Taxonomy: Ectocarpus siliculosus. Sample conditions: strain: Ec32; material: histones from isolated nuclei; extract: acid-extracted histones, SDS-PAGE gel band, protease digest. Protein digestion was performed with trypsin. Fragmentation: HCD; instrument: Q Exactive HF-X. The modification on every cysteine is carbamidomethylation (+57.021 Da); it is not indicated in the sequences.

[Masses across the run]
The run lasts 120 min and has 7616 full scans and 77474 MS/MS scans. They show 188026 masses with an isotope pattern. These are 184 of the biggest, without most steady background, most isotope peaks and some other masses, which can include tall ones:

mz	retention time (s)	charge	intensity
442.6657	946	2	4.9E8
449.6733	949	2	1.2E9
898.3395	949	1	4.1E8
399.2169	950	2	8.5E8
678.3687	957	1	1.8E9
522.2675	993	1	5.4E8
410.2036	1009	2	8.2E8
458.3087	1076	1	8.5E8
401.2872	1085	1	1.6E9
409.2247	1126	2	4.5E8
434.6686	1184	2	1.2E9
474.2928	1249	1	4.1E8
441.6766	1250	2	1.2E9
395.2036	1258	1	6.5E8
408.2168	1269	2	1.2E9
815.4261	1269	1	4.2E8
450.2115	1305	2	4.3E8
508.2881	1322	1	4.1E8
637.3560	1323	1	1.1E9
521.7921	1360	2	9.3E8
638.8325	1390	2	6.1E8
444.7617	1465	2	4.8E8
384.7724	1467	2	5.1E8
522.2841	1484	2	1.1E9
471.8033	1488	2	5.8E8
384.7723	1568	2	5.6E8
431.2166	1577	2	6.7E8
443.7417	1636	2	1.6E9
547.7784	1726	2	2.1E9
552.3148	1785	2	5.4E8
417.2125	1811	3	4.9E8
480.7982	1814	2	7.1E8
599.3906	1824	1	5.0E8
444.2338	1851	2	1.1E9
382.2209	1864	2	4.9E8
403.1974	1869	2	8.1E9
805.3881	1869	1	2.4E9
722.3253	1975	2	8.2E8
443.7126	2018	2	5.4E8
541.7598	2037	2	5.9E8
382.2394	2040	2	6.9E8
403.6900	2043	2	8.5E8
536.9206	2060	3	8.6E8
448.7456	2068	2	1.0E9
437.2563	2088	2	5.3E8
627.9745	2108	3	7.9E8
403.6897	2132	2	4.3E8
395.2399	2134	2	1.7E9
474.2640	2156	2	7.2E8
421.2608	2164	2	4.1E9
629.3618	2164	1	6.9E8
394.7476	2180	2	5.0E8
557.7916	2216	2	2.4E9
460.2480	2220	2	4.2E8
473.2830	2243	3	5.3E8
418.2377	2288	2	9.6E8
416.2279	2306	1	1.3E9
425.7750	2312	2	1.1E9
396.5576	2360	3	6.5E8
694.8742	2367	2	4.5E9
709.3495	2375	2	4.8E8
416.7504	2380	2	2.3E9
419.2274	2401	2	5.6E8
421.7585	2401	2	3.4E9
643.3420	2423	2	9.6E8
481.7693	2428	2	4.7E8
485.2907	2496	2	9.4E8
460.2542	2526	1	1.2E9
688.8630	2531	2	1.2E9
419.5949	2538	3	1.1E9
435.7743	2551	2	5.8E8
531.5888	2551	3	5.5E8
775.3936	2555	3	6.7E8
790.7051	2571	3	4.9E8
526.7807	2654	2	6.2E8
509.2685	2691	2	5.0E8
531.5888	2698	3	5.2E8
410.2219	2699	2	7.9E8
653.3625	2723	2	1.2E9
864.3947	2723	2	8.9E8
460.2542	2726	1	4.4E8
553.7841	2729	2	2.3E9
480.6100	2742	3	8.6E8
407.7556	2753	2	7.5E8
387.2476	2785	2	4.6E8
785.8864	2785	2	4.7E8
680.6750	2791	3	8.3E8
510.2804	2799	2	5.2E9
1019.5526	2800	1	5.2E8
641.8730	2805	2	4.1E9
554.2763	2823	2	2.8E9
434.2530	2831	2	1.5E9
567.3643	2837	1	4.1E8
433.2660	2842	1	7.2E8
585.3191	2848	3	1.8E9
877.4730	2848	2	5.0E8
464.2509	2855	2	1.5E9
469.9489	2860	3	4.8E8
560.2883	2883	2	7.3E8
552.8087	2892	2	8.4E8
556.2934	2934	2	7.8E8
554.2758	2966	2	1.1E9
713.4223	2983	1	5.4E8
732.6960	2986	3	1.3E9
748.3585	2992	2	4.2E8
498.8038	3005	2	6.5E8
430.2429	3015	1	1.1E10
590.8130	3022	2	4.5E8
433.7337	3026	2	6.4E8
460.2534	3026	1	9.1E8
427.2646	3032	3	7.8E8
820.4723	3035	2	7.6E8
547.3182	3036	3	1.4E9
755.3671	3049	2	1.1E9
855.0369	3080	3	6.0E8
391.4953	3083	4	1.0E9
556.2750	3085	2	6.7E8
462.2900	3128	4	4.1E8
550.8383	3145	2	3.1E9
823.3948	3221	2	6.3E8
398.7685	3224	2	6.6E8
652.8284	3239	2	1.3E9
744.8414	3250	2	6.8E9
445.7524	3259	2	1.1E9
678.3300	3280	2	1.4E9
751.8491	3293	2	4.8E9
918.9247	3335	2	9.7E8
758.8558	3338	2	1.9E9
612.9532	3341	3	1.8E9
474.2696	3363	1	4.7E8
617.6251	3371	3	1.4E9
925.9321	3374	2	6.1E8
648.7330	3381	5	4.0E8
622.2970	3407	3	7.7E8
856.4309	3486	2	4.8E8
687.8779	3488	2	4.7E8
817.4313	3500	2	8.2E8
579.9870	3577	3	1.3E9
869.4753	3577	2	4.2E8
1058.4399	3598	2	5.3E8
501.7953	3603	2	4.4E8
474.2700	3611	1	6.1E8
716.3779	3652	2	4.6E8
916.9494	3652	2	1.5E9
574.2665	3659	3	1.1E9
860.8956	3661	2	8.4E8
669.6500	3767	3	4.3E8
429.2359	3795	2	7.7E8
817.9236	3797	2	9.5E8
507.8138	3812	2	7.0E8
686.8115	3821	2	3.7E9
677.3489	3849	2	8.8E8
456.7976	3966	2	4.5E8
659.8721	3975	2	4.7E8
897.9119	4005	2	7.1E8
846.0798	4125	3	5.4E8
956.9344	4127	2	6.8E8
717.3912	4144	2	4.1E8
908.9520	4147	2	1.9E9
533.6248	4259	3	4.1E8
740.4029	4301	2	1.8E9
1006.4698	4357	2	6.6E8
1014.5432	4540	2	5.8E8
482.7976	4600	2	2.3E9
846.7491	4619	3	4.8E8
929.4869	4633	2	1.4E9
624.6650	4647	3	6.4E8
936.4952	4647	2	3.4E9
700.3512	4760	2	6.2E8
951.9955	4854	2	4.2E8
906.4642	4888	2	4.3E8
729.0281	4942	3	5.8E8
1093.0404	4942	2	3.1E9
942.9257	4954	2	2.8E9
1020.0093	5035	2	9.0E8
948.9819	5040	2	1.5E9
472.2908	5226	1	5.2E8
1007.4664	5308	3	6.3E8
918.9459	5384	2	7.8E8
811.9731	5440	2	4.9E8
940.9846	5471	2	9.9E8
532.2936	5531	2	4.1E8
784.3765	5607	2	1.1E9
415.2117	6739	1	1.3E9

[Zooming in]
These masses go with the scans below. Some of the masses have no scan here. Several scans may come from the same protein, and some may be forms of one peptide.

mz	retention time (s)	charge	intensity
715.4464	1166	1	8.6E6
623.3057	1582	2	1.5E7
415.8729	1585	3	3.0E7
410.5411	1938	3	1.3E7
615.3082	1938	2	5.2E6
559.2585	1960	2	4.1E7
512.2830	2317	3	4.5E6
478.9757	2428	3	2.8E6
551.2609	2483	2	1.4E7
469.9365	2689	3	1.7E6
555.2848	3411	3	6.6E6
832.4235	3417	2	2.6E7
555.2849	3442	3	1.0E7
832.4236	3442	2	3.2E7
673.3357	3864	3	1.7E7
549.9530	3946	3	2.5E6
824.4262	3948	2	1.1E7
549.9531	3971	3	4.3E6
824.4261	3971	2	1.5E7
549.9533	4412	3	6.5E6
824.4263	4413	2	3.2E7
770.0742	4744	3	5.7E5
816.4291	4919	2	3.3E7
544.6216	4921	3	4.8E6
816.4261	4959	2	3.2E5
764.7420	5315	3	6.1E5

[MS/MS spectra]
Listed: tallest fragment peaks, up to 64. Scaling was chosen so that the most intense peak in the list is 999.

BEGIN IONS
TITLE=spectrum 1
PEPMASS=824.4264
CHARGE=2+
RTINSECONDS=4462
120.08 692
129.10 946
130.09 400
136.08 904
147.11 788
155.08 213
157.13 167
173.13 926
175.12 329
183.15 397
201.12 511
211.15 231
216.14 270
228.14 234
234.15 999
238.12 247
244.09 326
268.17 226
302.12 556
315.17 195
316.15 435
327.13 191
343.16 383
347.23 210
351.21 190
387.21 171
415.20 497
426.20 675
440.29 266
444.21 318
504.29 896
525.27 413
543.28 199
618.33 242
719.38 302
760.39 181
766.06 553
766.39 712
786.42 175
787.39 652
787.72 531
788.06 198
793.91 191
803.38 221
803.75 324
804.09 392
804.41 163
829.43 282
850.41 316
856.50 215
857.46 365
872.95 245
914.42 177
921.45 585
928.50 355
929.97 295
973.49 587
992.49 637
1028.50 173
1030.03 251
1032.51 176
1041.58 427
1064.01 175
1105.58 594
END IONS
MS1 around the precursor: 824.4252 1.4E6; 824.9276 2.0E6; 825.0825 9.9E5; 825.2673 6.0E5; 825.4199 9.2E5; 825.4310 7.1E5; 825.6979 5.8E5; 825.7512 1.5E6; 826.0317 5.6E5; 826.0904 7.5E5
Ions assigned:
mz,ion
129.10,y1-18
130.09,y1-17
147.11,y1
173.13,a2
201.12,b2
228.14,internal AGV
244.09,internal DAG
316.15,b3
343.16,internal VDAG
387.21,internal LAAM
426.20,b5-18
440.29,y4-64
444.21,b5
504.29,y4
525.27,b6-18
543.28,b6
618.33,y5
719.38,y6
786.42,y7-64
850.41,y7
857.46,y8-64
921.45,y8
928.50,y9-64
992.49,y9
1041.58,y10-64
1105.58,y10
Leading candidate: TVDAGVLAAMTNPM[Oxidation]LK [99%]

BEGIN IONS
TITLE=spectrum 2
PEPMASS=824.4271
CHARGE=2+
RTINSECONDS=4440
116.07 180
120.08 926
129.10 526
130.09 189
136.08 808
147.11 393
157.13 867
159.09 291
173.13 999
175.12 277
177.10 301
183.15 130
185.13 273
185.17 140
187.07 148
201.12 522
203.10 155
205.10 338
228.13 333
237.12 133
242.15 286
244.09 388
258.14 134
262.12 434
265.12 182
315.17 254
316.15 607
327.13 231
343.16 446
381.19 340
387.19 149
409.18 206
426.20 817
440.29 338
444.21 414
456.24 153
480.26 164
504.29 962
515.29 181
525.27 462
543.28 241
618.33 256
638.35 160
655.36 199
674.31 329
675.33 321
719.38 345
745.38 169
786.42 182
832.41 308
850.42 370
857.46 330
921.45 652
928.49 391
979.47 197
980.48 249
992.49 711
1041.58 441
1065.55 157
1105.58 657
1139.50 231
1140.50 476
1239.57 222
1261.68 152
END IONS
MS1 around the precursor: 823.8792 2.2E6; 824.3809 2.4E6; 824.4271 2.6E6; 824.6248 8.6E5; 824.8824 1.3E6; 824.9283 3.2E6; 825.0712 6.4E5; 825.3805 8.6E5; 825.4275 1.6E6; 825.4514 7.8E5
Same precursor as scan 1 and at about the same time. Recurring here: that scan's y1, y4, y5, y6, y7, y8, y9 and y10.
Ions assigned:
mz,ion
129.10,y1-18
130.09,y1-17
147.11,y1
157.13,internal LA-28
173.13,a2
185.13,internal LA
187.07,internal DA
201.12,b2
228.13,internal AGV
244.09,internal DAG
316.15,b3
343.16,internal VDAG
387.19,b4
426.20,b5-18
440.29,y4-64
444.21,b5
504.29,y4
515.29,a6
525.27,b6-18
543.28,b6
618.33,y5
638.35,b7-18
719.38,y6
786.42,y7-64
832.41,y7-18
850.42,y7
857.46,y8-64
921.45,y8
928.49,y9-64
992.49,y9
1041.58,y10-64
1105.58,y10
Leading candidate: TVDAGVLAAMTNPM[Oxidation]LK [99%]
Probable co-eluting peptide: GFGFVCFSAPEEATK (2+, m/z 823.88): b2 205.10, b3 262.12, b4 409.18, y7 745.38, y9 979.47, y10 1139.50

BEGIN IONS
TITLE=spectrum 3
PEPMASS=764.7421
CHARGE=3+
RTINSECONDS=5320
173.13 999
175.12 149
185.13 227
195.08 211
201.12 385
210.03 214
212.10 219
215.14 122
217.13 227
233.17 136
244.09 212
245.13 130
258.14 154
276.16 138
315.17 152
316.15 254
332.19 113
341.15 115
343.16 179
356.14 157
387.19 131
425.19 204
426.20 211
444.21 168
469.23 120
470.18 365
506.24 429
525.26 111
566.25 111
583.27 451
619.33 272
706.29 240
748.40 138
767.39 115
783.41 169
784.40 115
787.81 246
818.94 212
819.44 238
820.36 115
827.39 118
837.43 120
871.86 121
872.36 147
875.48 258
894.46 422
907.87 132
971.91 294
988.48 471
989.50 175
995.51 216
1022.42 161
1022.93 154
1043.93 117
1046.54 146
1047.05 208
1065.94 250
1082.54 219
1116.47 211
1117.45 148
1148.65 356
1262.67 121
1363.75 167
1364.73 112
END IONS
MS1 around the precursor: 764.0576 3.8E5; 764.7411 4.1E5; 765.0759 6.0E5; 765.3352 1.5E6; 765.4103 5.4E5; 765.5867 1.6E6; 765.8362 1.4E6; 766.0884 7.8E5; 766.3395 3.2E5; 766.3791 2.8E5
Compared with scan 2, the neutral mass is about 644.36 Da heavier. Recurring here: scan 2's b2, b3, b4 and b5. Moved by the same mass: that scan's y4 to 1148.65 (y10 here), y6 to 1363.75 (y12 here).
Ions assigned:
mz,ion
173.13,a2
201.12,b2
244.09,internal DAG
315.17,y3-17
316.15,b3
332.19,y3
343.16,internal VDAG
387.19,b4
426.20,b5-18
444.21,b5
525.26,b6-18
783.41,y14^2
818.94,y15^2
819.44,y15^2 iso1
875.48,y16^2
1046.54,y20^2
1148.65,y10
1363.75,y12
Leading candidate: TVDAGVLAAMTNPMLKAYLNAK [99%]

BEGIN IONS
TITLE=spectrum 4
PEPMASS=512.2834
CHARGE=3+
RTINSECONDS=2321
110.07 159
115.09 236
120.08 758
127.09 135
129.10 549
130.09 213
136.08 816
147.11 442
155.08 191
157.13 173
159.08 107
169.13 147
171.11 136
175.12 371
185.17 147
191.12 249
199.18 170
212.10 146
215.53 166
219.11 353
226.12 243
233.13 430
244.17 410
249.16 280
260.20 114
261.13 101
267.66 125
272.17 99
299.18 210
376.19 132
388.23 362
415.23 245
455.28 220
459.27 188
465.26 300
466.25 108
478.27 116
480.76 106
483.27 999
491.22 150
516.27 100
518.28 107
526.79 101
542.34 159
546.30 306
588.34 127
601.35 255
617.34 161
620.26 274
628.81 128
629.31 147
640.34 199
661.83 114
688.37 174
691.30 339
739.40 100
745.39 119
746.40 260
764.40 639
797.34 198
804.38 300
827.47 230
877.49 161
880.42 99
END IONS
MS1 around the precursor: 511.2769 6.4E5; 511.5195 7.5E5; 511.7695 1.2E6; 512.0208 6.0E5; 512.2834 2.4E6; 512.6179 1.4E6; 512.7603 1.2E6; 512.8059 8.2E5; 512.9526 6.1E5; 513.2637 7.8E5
Ions assigned: no assignments
Leading candidate: no confident match
Part of the spectrum fits: GPGAYIPHHASPAVAASAAAAR (4+, m/z 511.52): b2 155.08, y1 175.12, b3 212.10, y4 388.23, y5 459.27, y6 546.30, y7 617.34, y8 688.37

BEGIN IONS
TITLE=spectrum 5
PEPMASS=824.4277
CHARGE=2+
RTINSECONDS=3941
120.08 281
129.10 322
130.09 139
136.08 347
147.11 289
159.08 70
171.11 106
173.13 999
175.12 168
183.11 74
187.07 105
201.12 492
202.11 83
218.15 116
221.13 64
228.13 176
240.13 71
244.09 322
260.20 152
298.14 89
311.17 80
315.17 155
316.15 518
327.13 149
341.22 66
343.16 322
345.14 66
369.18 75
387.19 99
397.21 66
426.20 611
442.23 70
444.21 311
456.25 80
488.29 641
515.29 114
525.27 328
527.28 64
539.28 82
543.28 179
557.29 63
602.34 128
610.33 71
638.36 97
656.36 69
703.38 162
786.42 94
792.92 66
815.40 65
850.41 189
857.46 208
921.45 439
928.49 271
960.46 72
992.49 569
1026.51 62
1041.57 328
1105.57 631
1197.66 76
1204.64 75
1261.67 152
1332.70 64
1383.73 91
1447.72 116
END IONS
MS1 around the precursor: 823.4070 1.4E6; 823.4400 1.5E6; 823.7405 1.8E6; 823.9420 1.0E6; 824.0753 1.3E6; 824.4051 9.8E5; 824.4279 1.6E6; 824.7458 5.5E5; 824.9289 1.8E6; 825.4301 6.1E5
Same precursor as scan 2, but 8 min earlier. A modification may sit on another residue here, which would move the fragments between the two sites. The peaks in common include scan 2's b4, b5, b6, y1, y7, y8, y9 and y10.
Ions assigned:
mz,ion
129.10,y1-18
130.09,y1-17
147.11,y1
159.08,internal DA-28
173.13,a2
183.11,b2-18
187.07,internal DA
201.12,b2
228.13,internal AGV
244.09,internal DAG
260.20,y2
298.14,b3-18
316.15,b3
341.22,internal AGVL
343.16,internal VDAG
369.18,b4-18
387.19,b4
426.20,b5-18
444.21,b5
488.29,y4
525.27,b6-18
543.28,b6
638.36,b7-18
656.36,b7
703.38,y6
786.42,y7-64
850.41,y7
857.46,y8-64
921.45,y8
928.49,y9-64
992.49,y9
1041.57,y10-64
1105.57,y10
1197.66,y12-64
1204.64,y11
1261.67,y12
1332.70,y13
1383.73,y14-64
1447.72,y14
Leading candidate: TVDAGVLAAM[Oxidation]TNPMLK [99%]

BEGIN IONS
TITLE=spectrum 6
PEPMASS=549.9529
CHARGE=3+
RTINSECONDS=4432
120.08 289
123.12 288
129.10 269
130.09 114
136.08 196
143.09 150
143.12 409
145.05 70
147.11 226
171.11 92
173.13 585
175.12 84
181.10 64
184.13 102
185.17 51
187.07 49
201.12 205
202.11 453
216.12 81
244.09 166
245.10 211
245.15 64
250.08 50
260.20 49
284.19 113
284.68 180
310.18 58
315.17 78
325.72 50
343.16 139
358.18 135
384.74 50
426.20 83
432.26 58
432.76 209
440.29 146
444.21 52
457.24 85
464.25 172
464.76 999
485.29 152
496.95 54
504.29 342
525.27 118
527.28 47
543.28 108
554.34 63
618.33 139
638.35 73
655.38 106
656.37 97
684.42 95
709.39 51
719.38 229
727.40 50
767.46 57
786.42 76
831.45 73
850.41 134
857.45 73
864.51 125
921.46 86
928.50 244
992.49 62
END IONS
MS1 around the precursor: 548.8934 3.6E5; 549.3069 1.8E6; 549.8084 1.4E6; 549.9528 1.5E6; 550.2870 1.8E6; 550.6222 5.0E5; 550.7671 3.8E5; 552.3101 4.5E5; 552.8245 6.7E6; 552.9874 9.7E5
Same neutral mass as scan 1, in a different charge state and at about the same time. Recurring here: that scan's b6, y1, y4, y5, y6, y7, y8 and y9.
Ions assigned:
mz,ion
129.10,y1-18
130.09,y1-17
147.11,y1
173.13,a2
201.12,b2
244.09,internal DAG
260.20,y2
343.16,internal VDAG
358.18,internal PM[Oxidation]L
426.20,b5-18
440.29,y4-64
444.21,b5
504.29,y4
525.27,b6-18
543.28,b6
618.33,y5
638.35,b7-18
655.38,y6-64
656.37,b7
709.39,b8-18
719.38,y6
727.40,b8
786.42,y7-64
850.41,y7
857.45,y8-64
921.46,y8
992.49,y9
Leading candidate: TVDAGVLAAMTNPM[Oxidation]LK [99%]

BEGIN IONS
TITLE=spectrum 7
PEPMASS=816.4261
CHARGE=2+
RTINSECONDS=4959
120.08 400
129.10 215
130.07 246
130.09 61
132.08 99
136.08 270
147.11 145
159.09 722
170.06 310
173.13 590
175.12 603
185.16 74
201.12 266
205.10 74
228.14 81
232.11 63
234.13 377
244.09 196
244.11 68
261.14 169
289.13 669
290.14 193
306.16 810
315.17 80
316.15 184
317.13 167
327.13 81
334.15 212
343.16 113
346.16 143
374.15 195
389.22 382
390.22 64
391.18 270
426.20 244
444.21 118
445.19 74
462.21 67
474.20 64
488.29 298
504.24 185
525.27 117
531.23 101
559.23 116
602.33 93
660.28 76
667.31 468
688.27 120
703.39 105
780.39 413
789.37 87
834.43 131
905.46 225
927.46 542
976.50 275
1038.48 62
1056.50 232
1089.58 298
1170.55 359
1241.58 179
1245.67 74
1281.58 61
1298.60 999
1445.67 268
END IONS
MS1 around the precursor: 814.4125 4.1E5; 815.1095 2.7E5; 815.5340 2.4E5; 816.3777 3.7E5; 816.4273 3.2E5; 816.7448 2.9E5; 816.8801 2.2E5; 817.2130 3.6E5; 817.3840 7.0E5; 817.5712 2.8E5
Relative to scan 6, this peptide measures about 16.00 Da lighter. The peaks in common include scan 6's b2, b5 and y1. Moved by the same mass: that scan's y4 to 488.29, y5 to 602.33, y6 to 703.39, y7 to 834.43, y8 to 905.46.
Ions assigned:
mz,ion
129.10,y1-18
130.09,y1-17
147.11,y1
173.13,a2
201.12,b2
228.14,internal AGV
316.15,b3
343.16,internal VDAG
426.20,b5-18
444.21,b5
488.29,y4
525.27,b6-18
602.33,y5
703.39,y6
834.43,y7
905.46,y8
976.50,y9
1089.58,y10
1245.67,y12
Leading candidate: TVDAGVLAAMTNPMLK [99%]

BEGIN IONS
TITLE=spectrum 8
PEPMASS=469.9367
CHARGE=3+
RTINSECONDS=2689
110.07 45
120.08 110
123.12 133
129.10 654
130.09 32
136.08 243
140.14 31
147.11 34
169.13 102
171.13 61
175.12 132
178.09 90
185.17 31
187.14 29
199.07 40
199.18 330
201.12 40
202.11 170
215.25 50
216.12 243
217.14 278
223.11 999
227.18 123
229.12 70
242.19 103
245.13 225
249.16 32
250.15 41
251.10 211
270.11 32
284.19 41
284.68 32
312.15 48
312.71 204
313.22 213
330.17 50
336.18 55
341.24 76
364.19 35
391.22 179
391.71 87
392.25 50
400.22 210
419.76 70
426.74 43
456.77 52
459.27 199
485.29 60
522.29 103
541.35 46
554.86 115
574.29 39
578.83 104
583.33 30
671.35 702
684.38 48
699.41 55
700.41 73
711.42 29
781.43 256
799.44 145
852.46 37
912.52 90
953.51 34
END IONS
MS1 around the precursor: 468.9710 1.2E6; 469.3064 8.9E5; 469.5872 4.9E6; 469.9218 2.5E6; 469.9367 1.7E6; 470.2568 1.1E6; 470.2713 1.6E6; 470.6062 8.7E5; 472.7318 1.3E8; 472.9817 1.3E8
Ions assigned:
mz,ion
110.07,H immonium
175.12,y1
199.18,a2
227.18,b2
391.22,y7^2
426.74,y8^2
583.33,y5
684.38,y6
781.43,y7
852.46,y8
953.51,y9
Leading candidate: IIIDTAPTGHTLR [99%]

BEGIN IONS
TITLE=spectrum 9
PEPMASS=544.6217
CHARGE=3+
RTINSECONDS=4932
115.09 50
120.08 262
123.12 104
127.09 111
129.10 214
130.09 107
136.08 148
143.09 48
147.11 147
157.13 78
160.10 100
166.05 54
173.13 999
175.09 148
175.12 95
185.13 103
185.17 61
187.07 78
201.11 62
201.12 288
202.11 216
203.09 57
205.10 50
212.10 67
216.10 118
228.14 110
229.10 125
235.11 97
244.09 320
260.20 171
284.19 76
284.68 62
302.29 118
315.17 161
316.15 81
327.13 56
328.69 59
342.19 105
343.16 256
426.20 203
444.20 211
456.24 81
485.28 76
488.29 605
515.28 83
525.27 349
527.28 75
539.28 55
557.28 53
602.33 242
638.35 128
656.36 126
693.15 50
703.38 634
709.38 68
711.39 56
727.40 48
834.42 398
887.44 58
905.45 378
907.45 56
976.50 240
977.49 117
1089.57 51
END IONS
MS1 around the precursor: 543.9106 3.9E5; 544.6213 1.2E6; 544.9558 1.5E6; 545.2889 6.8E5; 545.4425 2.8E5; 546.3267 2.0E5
Same neutral mass as scan 7, in a different charge state and at about the same time. The peaks in common include scan 7's y1, y4, y5, y6, y7, y8, y9 and y10.
Ions assigned:
mz,ion
129.10,y1-18
130.09,y1-17
147.11,y1
157.13,internal LA-28
173.13,a2
175.09,internal AM-28
185.13,internal LA
187.07,internal DA
201.11,internal PM-28
201.12,b2
203.09,internal AM
212.10,internal NP
216.10,internal TN
228.14,internal AGV
229.10,internal PM
244.09,internal DAG
260.20,y2
316.15,b3
342.19,internal PML
343.16,internal VDAG
426.20,b5-18
444.20,b5
488.29,y4
525.27,b6-18
602.33,y5
638.35,b7-18
656.36,b7
703.38,y6
709.38,b8-18
727.40,b8
834.42,y7
887.44,y8-18
905.45,y8
976.50,y9
1089.57,y10
Leading candidate: TVDAGVLAAMTNPMLK [99%]

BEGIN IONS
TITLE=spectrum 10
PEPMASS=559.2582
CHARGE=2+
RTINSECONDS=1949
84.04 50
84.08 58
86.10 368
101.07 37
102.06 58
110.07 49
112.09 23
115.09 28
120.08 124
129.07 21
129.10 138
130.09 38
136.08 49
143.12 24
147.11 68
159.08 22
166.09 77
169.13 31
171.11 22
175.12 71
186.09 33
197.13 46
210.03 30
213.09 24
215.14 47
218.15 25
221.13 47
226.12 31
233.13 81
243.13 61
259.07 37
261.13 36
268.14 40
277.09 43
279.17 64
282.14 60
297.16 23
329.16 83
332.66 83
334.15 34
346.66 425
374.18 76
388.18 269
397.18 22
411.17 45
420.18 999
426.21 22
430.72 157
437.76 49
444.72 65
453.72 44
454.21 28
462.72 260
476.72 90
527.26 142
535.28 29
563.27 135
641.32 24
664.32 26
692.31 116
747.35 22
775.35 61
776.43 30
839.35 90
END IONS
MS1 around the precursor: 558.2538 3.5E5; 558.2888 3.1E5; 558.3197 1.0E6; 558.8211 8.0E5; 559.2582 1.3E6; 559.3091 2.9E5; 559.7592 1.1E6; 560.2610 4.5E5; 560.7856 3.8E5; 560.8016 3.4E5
Ions assigned:
mz,ion
84.04,E-18 immonium
86.10,L/I immonium
102.06,E immonium
110.07,H immonium
112.09,R-17 immonium
120.08,F immonium
166.09,y1
233.13,internal M[Oxidation]I-28
259.07,internal EM[Oxidation]-18
261.13,internal M[Oxidation]I
277.09,internal EM[Oxidation]
279.17,y2
282.14,b5^2
329.16,b3
346.66,b6^2
411.17,b7-18^2
420.18,b7^2
426.21,b4
476.72,b8^2
527.26,parent-64^2
563.27,b5
664.32,a6
692.31,b6
775.35,b7-64
839.35,b7
Leading candidate: GDRPHEM[Oxidation]IF [99%]

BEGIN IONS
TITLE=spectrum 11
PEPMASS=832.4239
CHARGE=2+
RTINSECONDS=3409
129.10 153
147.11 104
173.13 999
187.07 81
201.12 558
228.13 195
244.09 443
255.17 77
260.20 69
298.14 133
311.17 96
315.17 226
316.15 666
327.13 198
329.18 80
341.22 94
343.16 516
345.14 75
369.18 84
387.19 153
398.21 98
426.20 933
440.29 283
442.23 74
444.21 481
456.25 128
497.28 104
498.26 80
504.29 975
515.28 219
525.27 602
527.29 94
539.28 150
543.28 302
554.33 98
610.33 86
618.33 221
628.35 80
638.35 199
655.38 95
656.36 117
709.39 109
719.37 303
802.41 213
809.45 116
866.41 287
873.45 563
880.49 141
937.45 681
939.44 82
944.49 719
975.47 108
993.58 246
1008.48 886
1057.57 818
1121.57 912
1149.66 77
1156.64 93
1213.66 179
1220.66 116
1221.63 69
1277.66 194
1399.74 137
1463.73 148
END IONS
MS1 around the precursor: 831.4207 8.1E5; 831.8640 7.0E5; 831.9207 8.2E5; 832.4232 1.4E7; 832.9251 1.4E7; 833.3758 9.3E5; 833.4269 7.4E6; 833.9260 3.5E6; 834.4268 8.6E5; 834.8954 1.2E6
Compared with scan 5, the neutral mass is about 15.99 Da heavier. Recurring here: that scan's b2, b3, b4, b5, b6, b7, y1 and y2. Moved by the same mass: that scan's y4 to 504.29, y6 to 719.37, y7 to 866.41, y8 to 937.45, y9 to 1008.48.
Ions assigned:
mz,ion
129.10,y1-18
147.11,y1
173.13,a2
187.07,internal DA
201.12,b2
228.13,internal AGV
244.09,internal DAG
260.20,y2
298.14,b3-18
316.15,b3
341.22,internal AGVL
343.16,internal VDAG
369.18,b4-18
387.19,b4
426.20,b5-18
440.29,y4-64
444.21,b5
504.29,y4
515.28,a6
525.27,b6-18
543.28,b6
554.33,y5-64
618.33,y5
638.35,b7-18
655.38,y6-64
656.36,b7
709.39,b8-18
719.37,y6
802.41,y7-64
866.41,y7
873.45,y8-64
937.45,y8
944.49,y9-64
1008.48,y9
1057.57,y10-64
1121.57,y10
1156.64,y11-64
1213.66,y12-64
1277.66,y12
1463.73,y14
Leading candidate: TVDAGVLAAM[Oxidation]TNPM[Oxidation]LK [99%]

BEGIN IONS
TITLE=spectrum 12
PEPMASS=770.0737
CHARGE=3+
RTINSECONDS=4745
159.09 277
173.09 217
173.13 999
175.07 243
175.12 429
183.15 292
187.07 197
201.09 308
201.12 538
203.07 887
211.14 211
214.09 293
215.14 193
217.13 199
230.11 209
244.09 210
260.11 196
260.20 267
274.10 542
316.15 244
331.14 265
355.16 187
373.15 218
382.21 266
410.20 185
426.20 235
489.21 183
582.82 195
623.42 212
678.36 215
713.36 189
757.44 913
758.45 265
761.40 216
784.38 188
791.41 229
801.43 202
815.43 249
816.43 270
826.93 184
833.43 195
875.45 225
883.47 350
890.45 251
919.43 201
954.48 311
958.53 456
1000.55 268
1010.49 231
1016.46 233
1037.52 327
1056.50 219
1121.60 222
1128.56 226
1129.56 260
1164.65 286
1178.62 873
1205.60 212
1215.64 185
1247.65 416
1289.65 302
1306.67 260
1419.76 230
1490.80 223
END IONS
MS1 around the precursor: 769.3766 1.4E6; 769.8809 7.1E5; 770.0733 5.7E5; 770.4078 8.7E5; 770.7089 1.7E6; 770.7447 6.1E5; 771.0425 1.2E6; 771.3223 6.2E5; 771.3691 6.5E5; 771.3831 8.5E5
Against scan 3, the neutral mass is about 15.99 Da heavier. Shared peaks include that scan's b2 and b3. Shifted by that mass, divided by the ion's charge: scan 3's y10 to 1164.65, y14^2 to 791.41, y15^2 to 826.93, y16^2 to 883.47.
Ions assigned:
mz,ion
173.13,a2
201.12,b2
244.09,internal DAG
316.15,b3
426.20,b5-18
582.82,y10^2
791.41,y14^2
815.43,b16^2
826.93,y15^2
883.47,y16^2
1037.52,b20-17^2
1164.65,y10
Leading candidate: TVDAGVLAAMTNPM[Oxidation]LKAYLNAK [90%]

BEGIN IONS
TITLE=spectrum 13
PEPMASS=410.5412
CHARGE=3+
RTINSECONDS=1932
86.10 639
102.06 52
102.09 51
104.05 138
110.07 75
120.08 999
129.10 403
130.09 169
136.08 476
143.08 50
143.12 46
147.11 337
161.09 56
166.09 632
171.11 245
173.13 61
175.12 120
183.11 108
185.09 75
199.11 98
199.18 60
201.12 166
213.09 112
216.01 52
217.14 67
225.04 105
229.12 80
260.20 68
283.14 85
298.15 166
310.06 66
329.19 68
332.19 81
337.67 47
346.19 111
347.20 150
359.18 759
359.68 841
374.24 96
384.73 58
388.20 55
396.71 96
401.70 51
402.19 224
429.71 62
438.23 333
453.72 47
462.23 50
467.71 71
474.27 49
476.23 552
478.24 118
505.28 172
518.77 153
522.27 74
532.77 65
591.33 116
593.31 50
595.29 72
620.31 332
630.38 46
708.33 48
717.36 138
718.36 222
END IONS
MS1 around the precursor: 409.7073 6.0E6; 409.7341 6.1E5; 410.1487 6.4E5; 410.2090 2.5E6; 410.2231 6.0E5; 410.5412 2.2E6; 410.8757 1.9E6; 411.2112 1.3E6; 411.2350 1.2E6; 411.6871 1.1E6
Compared with scan 10, the neutral mass is about 112.10 Da heavier. Shared peaks include scan 10's y1. Shifted by that mass, divided by the ion's charge: scan 10's b7^2 to 476.23 (b8^2 here), b8^2 to 532.77 (b9^2 here).
Ions assigned:
mz,ion
86.10,L/I immonium
102.06,E immonium
104.05,M immonium
110.07,H immonium
120.08,F immonium
166.09,y1
283.14,b3-18
337.67,b6-17^2
346.19,b6^2
401.70,b7-18^2
402.19,b7-17^2
467.71,b8-17^2
476.23,b8^2
532.77,b9^2
Leading candidate: KGDRPHEMIF [90%]

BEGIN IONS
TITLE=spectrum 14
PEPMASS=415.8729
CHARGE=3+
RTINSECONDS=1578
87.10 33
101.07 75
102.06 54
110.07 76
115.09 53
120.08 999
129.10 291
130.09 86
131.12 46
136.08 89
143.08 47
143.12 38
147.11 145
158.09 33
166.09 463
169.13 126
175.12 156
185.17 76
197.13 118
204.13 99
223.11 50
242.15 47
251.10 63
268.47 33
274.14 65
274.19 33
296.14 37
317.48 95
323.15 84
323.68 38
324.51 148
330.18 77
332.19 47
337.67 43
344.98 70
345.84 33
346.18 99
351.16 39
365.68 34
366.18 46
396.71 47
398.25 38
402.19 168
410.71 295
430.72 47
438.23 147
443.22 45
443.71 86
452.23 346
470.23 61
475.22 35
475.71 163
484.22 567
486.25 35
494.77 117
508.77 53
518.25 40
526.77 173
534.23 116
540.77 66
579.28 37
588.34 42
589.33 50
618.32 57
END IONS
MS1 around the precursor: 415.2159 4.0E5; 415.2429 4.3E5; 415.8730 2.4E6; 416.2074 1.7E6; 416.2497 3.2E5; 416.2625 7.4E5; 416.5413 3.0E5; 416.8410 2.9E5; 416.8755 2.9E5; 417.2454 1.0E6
Against scan 13, this peptide measures about 16.00 Da heavier. Recurring here: scan 13's b6^2 and y1. Moved by the same mass, divided by the ion's charge: that scan's b8^2 to 484.22, b9^2 to 540.77.
Ions assigned:
mz,ion
102.06,E immonium
110.07,H immonium
120.08,F immonium
166.09,y1
337.67,b6-17^2
346.18,b6^2
402.19,b7-17^2
410.71,b7^2
475.22,b8-18^2
475.71,b8-17^2
484.22,b8^2
540.77,b9^2
Leading candidate: KGDRPHEM[Oxidation]IF [90%]

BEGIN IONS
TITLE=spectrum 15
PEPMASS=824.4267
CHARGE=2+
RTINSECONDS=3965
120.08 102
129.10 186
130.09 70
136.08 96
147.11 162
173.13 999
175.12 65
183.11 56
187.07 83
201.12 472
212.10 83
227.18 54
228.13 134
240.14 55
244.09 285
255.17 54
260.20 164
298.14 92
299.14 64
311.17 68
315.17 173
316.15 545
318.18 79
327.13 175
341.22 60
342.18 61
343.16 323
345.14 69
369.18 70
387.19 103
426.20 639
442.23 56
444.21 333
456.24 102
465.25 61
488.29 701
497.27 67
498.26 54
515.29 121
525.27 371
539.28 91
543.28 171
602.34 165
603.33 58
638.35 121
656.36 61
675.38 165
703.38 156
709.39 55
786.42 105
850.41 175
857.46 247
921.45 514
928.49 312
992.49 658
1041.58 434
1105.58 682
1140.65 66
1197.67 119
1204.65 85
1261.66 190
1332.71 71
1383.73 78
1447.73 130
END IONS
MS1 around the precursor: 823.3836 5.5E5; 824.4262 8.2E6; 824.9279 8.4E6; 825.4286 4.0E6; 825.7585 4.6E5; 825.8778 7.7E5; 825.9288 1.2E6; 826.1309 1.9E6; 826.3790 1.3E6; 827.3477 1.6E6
The same precursor as scan 1, but 8 min earlier. A modification may sit on another residue here, which would move the fragments between the two sites. Recurring here: that scan's b3, b5, b6, y1, y7, y8, y9 and y10.
Ions assigned:
mz,ion
129.10,y1-18
130.09,y1-17
147.11,y1
173.13,a2
183.11,b2-18
187.07,internal DA
201.12,b2
212.10,internal NP
228.13,internal AGV
244.09,internal DAG
260.20,y2
298.14,b3-18
316.15,b3
341.22,internal AGVL
342.18,internal PML
343.16,internal VDAG
369.18,b4-18
387.19,b4
426.20,b5-18
444.21,b5
488.29,y4
515.29,a6
525.27,b6-18
543.28,b6
602.34,y5
638.35,b7-18
656.36,b7
703.38,y6
709.39,b8-18
786.42,y7-64
850.41,y7
857.46,y8-64
921.45,y8
928.49,y9-64
992.49,y9
1041.58,y10-64
1105.58,y10
1140.65,y11-64
1197.67,y12-64
1204.65,y11
1261.66,y12
1332.71,y13
1383.73,y14-64
1447.73,y14
Leading candidate: TVDAGVLAAM[Oxidation]TNPMLK [99%]

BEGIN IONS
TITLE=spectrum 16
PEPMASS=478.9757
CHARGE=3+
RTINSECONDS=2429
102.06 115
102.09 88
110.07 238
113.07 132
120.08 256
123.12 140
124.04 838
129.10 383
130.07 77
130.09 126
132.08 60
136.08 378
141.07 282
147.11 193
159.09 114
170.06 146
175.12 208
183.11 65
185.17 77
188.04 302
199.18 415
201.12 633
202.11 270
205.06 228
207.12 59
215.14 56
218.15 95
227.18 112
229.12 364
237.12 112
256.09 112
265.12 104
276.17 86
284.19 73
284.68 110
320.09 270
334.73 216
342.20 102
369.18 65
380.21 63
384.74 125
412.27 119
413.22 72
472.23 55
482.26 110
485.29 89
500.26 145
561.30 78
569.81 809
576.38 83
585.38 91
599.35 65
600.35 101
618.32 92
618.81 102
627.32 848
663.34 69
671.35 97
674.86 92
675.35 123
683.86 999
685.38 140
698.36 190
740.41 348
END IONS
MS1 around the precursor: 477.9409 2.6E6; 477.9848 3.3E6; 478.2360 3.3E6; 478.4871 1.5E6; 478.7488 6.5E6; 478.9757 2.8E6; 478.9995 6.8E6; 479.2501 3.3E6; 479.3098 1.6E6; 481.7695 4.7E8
Ions assigned: no assignments
Leading candidate: unknown

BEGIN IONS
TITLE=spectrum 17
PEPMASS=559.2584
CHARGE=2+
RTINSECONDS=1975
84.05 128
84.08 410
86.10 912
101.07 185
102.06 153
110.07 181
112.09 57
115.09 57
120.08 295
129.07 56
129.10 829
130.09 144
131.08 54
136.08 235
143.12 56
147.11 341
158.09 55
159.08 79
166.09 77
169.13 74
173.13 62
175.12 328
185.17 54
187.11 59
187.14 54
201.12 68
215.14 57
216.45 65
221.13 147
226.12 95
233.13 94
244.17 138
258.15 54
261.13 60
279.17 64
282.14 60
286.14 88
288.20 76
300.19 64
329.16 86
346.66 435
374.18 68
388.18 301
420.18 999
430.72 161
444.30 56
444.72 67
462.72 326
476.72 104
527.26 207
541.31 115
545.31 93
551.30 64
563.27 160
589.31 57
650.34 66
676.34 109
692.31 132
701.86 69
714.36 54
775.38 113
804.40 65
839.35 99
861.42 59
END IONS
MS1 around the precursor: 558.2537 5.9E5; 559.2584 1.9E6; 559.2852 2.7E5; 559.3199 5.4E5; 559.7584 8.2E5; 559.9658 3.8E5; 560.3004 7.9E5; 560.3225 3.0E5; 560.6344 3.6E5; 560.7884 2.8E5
Same precursor as scan 10 and at about the same time. The peaks in common include that scan's b5^2, b6, b6^2, b7, b7^2, b8^2, y1 and y2.
Ions assigned:
mz,ion
84.05,E-18 immonium
86.10,L/I immonium
102.06,E immonium
110.07,H immonium
112.09,R-17 immonium
120.08,F immonium
166.09,y1
279.17,y2
282.14,b5^2
329.16,b3
346.66,b6^2
420.18,b7^2
476.72,b8^2
527.26,parent-64^2
563.27,b5
692.31,b6
839.35,b7
Leading candidate: GDRPHEM[Oxidation]IF [95%]

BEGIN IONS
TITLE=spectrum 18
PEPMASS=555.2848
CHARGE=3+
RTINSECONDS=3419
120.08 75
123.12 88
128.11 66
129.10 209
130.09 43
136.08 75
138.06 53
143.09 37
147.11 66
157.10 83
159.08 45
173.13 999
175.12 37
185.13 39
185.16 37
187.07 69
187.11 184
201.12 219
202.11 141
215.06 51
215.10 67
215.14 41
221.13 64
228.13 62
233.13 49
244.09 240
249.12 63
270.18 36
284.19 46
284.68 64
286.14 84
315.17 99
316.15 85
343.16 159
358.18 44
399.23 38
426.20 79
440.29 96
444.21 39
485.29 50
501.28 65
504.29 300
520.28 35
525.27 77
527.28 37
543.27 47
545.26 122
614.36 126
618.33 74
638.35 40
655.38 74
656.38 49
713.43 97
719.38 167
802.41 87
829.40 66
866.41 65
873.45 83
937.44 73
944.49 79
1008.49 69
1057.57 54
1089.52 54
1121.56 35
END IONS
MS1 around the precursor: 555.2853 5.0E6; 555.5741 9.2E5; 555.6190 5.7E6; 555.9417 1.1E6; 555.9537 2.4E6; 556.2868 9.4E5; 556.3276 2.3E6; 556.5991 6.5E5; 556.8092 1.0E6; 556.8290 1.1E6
Same neutral mass as scan 11, at another charge and at about the same time. Recurring here: that scan's y1, y4, y5, y6, y7, y8, y9 and y10.
Ions assigned:
mz,ion
129.10,y1-18
130.09,y1-17
147.11,y1
157.10,internal GV
159.08,internal DA-28
173.13,a2
185.13,internal LA
187.07,internal DA
187.11,internal VD-28
201.12,b2
215.10,internal VD
228.13,internal AGV
244.09,internal DAG
270.18,internal GVL
286.14,internal VDA
316.15,b3
343.16,internal VDAG
358.18,internal PM[Oxidation]L
426.20,b5-18
440.29,y4-64
444.21,b5
504.29,y4
525.27,b6-18
543.27,b6
618.33,y5
638.35,b7-18
655.38,y6-64
719.38,y6
802.41,y7-64
866.41,y7
873.45,y8-64
937.44,y8
944.49,y9-64
1008.49,y9
1057.57,y10-64
1121.56,y10
Leading candidate: TVDAGVLAAM[Oxidation]TNPM[Oxidation]LK [99%]

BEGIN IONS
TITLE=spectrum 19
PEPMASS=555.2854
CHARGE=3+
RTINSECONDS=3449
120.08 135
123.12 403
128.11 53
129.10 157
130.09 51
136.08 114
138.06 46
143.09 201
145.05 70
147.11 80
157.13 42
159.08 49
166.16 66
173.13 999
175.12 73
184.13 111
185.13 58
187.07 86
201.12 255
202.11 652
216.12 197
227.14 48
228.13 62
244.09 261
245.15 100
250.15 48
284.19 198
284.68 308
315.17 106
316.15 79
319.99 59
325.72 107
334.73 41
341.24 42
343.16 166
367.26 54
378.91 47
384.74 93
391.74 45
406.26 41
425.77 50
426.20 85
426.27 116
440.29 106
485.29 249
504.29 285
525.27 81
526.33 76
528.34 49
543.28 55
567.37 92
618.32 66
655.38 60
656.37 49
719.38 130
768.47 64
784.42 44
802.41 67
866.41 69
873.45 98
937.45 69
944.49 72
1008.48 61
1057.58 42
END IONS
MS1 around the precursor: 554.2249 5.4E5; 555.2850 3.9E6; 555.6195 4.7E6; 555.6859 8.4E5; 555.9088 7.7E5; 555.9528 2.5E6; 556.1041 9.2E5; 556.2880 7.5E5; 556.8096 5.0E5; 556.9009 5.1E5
The same neutral mass as scan 11, in a different charge state. The peaks in common include scan 11's b6, y1, y4, y5, y6, y7, y8 and y9.
Ions assigned:
mz,ion
129.10,y1-18
130.09,y1-17
147.11,y1
173.13,a2
201.12,b2
228.13,internal AGV
244.09,internal DAG
316.15,b3
343.16,internal VDAG
426.20,b5-18
440.29,y4-64
504.29,y4
525.27,b6-18
543.28,b6
618.32,y5
655.38,y6-64
719.38,y6
802.41,y7-64
866.41,y7
873.45,y8-64
937.45,y8
944.49,y9-64
1008.48,y9
1057.58,y10-64
Leading candidate: TVDAGVLAAM[Oxidation]TNPM[Oxidation]LK [99%]

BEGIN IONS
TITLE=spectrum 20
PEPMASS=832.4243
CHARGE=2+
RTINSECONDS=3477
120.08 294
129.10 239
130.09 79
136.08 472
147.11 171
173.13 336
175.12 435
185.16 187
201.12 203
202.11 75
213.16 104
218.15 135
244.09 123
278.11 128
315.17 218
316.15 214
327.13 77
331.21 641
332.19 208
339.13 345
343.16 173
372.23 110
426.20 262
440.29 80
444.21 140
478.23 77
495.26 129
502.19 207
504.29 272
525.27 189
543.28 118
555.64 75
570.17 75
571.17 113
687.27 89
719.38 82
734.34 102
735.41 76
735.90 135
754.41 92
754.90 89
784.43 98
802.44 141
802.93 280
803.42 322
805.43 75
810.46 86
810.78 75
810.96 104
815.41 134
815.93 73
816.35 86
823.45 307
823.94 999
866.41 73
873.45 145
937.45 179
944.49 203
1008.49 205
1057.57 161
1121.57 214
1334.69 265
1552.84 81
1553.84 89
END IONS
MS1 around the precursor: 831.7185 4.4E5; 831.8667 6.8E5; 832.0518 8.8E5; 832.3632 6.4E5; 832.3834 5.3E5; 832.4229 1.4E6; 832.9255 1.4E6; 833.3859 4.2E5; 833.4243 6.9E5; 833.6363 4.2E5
Same neutral mass as scan 19, at another charge and at about the same time. Recurring here: that scan's b3, b6, y1, y4, y6, y7, y8 and y9.
Ions assigned:
mz,ion
129.10,y1-18
130.09,y1-17
147.11,y1
173.13,a2
201.12,b2
244.09,internal DAG
316.15,b3
343.16,internal VDAG
426.20,b5-18
440.29,y4-64
444.21,b5
504.29,y4
525.27,b6-18
543.28,b6
719.38,y6
866.41,y7
873.45,y8-64
937.45,y8
944.49,y9-64
1008.49,y9
1057.57,y10-64
1121.57,y10
Leading candidate: TVDAGVLAAM[Oxidation]TNPM[Oxidation]LK [99%]

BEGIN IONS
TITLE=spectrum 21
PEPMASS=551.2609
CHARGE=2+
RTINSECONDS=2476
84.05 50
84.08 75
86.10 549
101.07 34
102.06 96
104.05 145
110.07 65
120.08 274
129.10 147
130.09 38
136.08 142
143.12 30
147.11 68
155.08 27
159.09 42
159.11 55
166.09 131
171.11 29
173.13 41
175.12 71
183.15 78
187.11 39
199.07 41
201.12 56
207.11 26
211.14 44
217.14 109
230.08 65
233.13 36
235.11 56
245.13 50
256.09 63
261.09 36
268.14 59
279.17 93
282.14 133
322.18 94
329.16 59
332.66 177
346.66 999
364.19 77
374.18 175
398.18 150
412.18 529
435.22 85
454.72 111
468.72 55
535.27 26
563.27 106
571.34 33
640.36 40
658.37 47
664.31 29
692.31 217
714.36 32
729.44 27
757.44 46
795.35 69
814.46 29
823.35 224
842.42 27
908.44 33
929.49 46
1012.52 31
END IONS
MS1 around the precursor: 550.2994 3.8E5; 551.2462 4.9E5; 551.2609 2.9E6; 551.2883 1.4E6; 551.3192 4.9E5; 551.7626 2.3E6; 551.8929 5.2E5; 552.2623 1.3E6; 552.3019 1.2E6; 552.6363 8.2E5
Against scan 10, the neutral mass is about 15.99 Da lighter. The peaks in common include scan 10's b3, b5, b5^2, b6, b6^2, y1 and y2. Shifted by that mass, divided by the ion's charge: that scan's b7 to 823.35, b7^2 to 412.18, b8^2 to 468.72.
Ions assigned:
mz,ion
84.05,E-18 immonium
86.10,L/I immonium
102.06,E immonium
104.05,M immonium
110.07,H immonium
120.08,F immonium
166.09,y1
217.14,internal MI-28
245.13,internal MI
261.09,internal EM
279.17,y2
282.14,b5^2
329.16,b3
346.66,b6^2
412.18,b7^2
468.72,b8^2
535.27,a5
563.27,b5
664.31,a6
692.31,b6
795.35,a7
823.35,b7
Leading candidate: GDRPHEMIF [98%]

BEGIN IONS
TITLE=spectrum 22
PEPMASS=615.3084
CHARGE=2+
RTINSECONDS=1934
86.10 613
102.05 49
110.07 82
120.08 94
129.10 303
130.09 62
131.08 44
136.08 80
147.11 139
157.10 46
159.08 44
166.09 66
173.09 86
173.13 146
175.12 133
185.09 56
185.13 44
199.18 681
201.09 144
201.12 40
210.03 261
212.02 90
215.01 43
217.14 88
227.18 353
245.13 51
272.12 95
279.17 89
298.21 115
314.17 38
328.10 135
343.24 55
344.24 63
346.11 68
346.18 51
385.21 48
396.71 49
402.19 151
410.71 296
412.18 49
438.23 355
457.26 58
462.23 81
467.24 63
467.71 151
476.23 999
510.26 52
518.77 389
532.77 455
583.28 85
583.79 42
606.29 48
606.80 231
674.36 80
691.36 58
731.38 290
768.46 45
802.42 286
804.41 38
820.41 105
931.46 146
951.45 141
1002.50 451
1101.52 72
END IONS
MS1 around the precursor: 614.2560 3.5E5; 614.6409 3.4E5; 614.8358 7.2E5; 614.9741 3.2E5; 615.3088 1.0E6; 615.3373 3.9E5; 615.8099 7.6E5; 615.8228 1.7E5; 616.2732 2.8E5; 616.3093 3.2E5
Same neutral mass as scan 13, in a different charge state and at about the same time. The peaks in common include scan 13's b6^2, b8^2, b9^2 and y1.
Ions assigned:
mz,ion
86.10,L/I immonium
102.05,E immonium
110.07,H immonium
120.08,F immonium
166.09,y1
279.17,y2
346.18,b6^2
402.19,b7-17^2
410.71,b7^2
457.26,b4
467.71,b8-17^2
476.23,b8^2
532.77,b9^2
691.36,b6
820.41,b7
951.45,b8
1101.52,y9
Leading candidate: KGDRPHEMIF [99%]

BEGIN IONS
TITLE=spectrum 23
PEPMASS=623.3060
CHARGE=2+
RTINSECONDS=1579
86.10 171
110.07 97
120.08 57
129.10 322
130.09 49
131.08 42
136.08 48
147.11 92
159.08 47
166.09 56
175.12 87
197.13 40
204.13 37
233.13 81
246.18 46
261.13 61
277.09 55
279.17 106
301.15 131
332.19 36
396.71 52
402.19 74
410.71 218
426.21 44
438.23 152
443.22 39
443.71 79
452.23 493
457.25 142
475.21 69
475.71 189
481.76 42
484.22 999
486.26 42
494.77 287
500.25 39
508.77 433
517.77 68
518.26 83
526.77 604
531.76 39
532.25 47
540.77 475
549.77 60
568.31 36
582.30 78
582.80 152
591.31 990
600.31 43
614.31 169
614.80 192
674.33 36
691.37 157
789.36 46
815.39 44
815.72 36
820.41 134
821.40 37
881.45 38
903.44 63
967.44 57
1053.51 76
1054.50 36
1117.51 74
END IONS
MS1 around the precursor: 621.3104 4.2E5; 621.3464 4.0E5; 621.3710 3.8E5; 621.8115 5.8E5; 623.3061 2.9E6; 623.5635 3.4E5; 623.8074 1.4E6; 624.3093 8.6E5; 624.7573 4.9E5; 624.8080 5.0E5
The same neutral mass as scan 14, in a different charge state and at about the same time. Recurring here: that scan's b7^2, b8^2, b9^2 and y1.
Ions assigned:
mz,ion
86.10,L/I immonium
110.07,H immonium
120.08,F immonium
166.09,y1
233.13,internal M[Oxidation]I-28
261.13,internal M[Oxidation]I
277.09,internal EM[Oxidation]
279.17,y2
301.15,b3
402.19,b7-17^2
410.71,b7^2
426.21,y3
457.25,b4
475.21,b8-18^2
475.71,b8-17^2
484.22,b8^2
531.76,b9-18^2
532.25,b9-17^2
540.77,b9^2
591.31,parent-64^2
614.31,parent-18^2
614.80,parent-17^2
674.33,b6-17
691.37,b6
789.36,y6
820.41,b7
903.44,b8-64
967.44,b8
1053.51,y9-64
1117.51,y9
Leading candidate: KGDRPHEM[Oxidation]IF [99%]

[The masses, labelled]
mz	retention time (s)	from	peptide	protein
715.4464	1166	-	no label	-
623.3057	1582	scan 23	KGDRPHEM[Oxidation]IF	60S ribosomal protein L6 (D7G468)
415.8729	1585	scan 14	KGDRPHEM[Oxidation]IF	60S ribosomal protein L6 (D7G468)
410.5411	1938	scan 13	KGDRPHEMIF	60S ribosomal protein L6 (D7G468)
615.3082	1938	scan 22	KGDRPHEMIF	60S ribosomal protein L6 (D7G468)
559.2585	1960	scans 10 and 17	GDRPHEM[Oxidation]IF	60S ribosomal protein L6 (D7G468)
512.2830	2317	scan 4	no label	-
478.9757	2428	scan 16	no label	-
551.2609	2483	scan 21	GDRPHEMIF	60S ribosomal protein L6 (D7G468)
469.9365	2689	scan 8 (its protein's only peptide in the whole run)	IIIDTAPTGHTLR	Arsenite translocating ATPase like protein (D7FUN3) (rests on one peptide)
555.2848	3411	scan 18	TVDAGVLAAM[Oxidation]TNPM[Oxidation]LK	60S ribosomal protein L6 (D7G468)
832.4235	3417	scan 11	TVDAGVLAAM[Oxidation]TNPM[Oxidation]LK	60S ribosomal protein L6 (D7G468)
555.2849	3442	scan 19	TVDAGVLAAM[Oxidation]TNPM[Oxidation]LK	60S ribosomal protein L6 (D7G468)
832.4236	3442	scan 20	TVDAGVLAAM[Oxidation]TNPM[Oxidation]LK	60S ribosomal protein L6 (D7G468)
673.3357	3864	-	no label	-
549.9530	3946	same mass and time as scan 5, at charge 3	TVDAGVLAAM[Oxidation]TNPMLK	60S ribosomal protein L6 (D7G468)
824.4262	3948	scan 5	TVDAGVLAAM[Oxidation]TNPMLK	60S ribosomal protein L6 (D7G468)
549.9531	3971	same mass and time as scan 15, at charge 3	TVDAGVLAAM[Oxidation]TNPMLK	60S ribosomal protein L6 (D7G468)
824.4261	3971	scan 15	TVDAGVLAAM[Oxidation]TNPMLK	60S ribosomal protein L6 (D7G468)
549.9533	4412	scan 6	TVDAGVLAAMTNPM[Oxidation]LK	60S ribosomal protein L6 (D7G468)
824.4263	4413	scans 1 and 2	TVDAGVLAAMTNPM[Oxidation]LK	60S ribosomal protein L6 (D7G468)
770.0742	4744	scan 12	TVDAGVLAAMTNPM[Oxidation]LKAYLNAK	60S ribosomal protein L6 (D7G468)
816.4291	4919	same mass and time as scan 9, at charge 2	TVDAGVLAAMTNPMLK	60S ribosomal protein L6 (D7G468)
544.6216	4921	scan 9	TVDAGVLAAMTNPMLK	60S ribosomal protein L6 (D7G468)
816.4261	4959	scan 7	TVDAGVLAAMTNPMLK	60S ribosomal protein L6 (D7G468)
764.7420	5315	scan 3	TVDAGVLAAMTNPMLKAYLNAK	60S ribosomal protein L6 (D7G468)

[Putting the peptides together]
- Scans 1, 2, 3, 5, 6, 7, 9, 10, 11, 12, 13, 14, 15, 17, 18, 19, 20, 21, 22 and 23: 4 peptides of 60S ribosomal protein L6 (Esi_0055_0025, D7G468). These scans cover residues 144-165 and 170-179 of its 179 residues.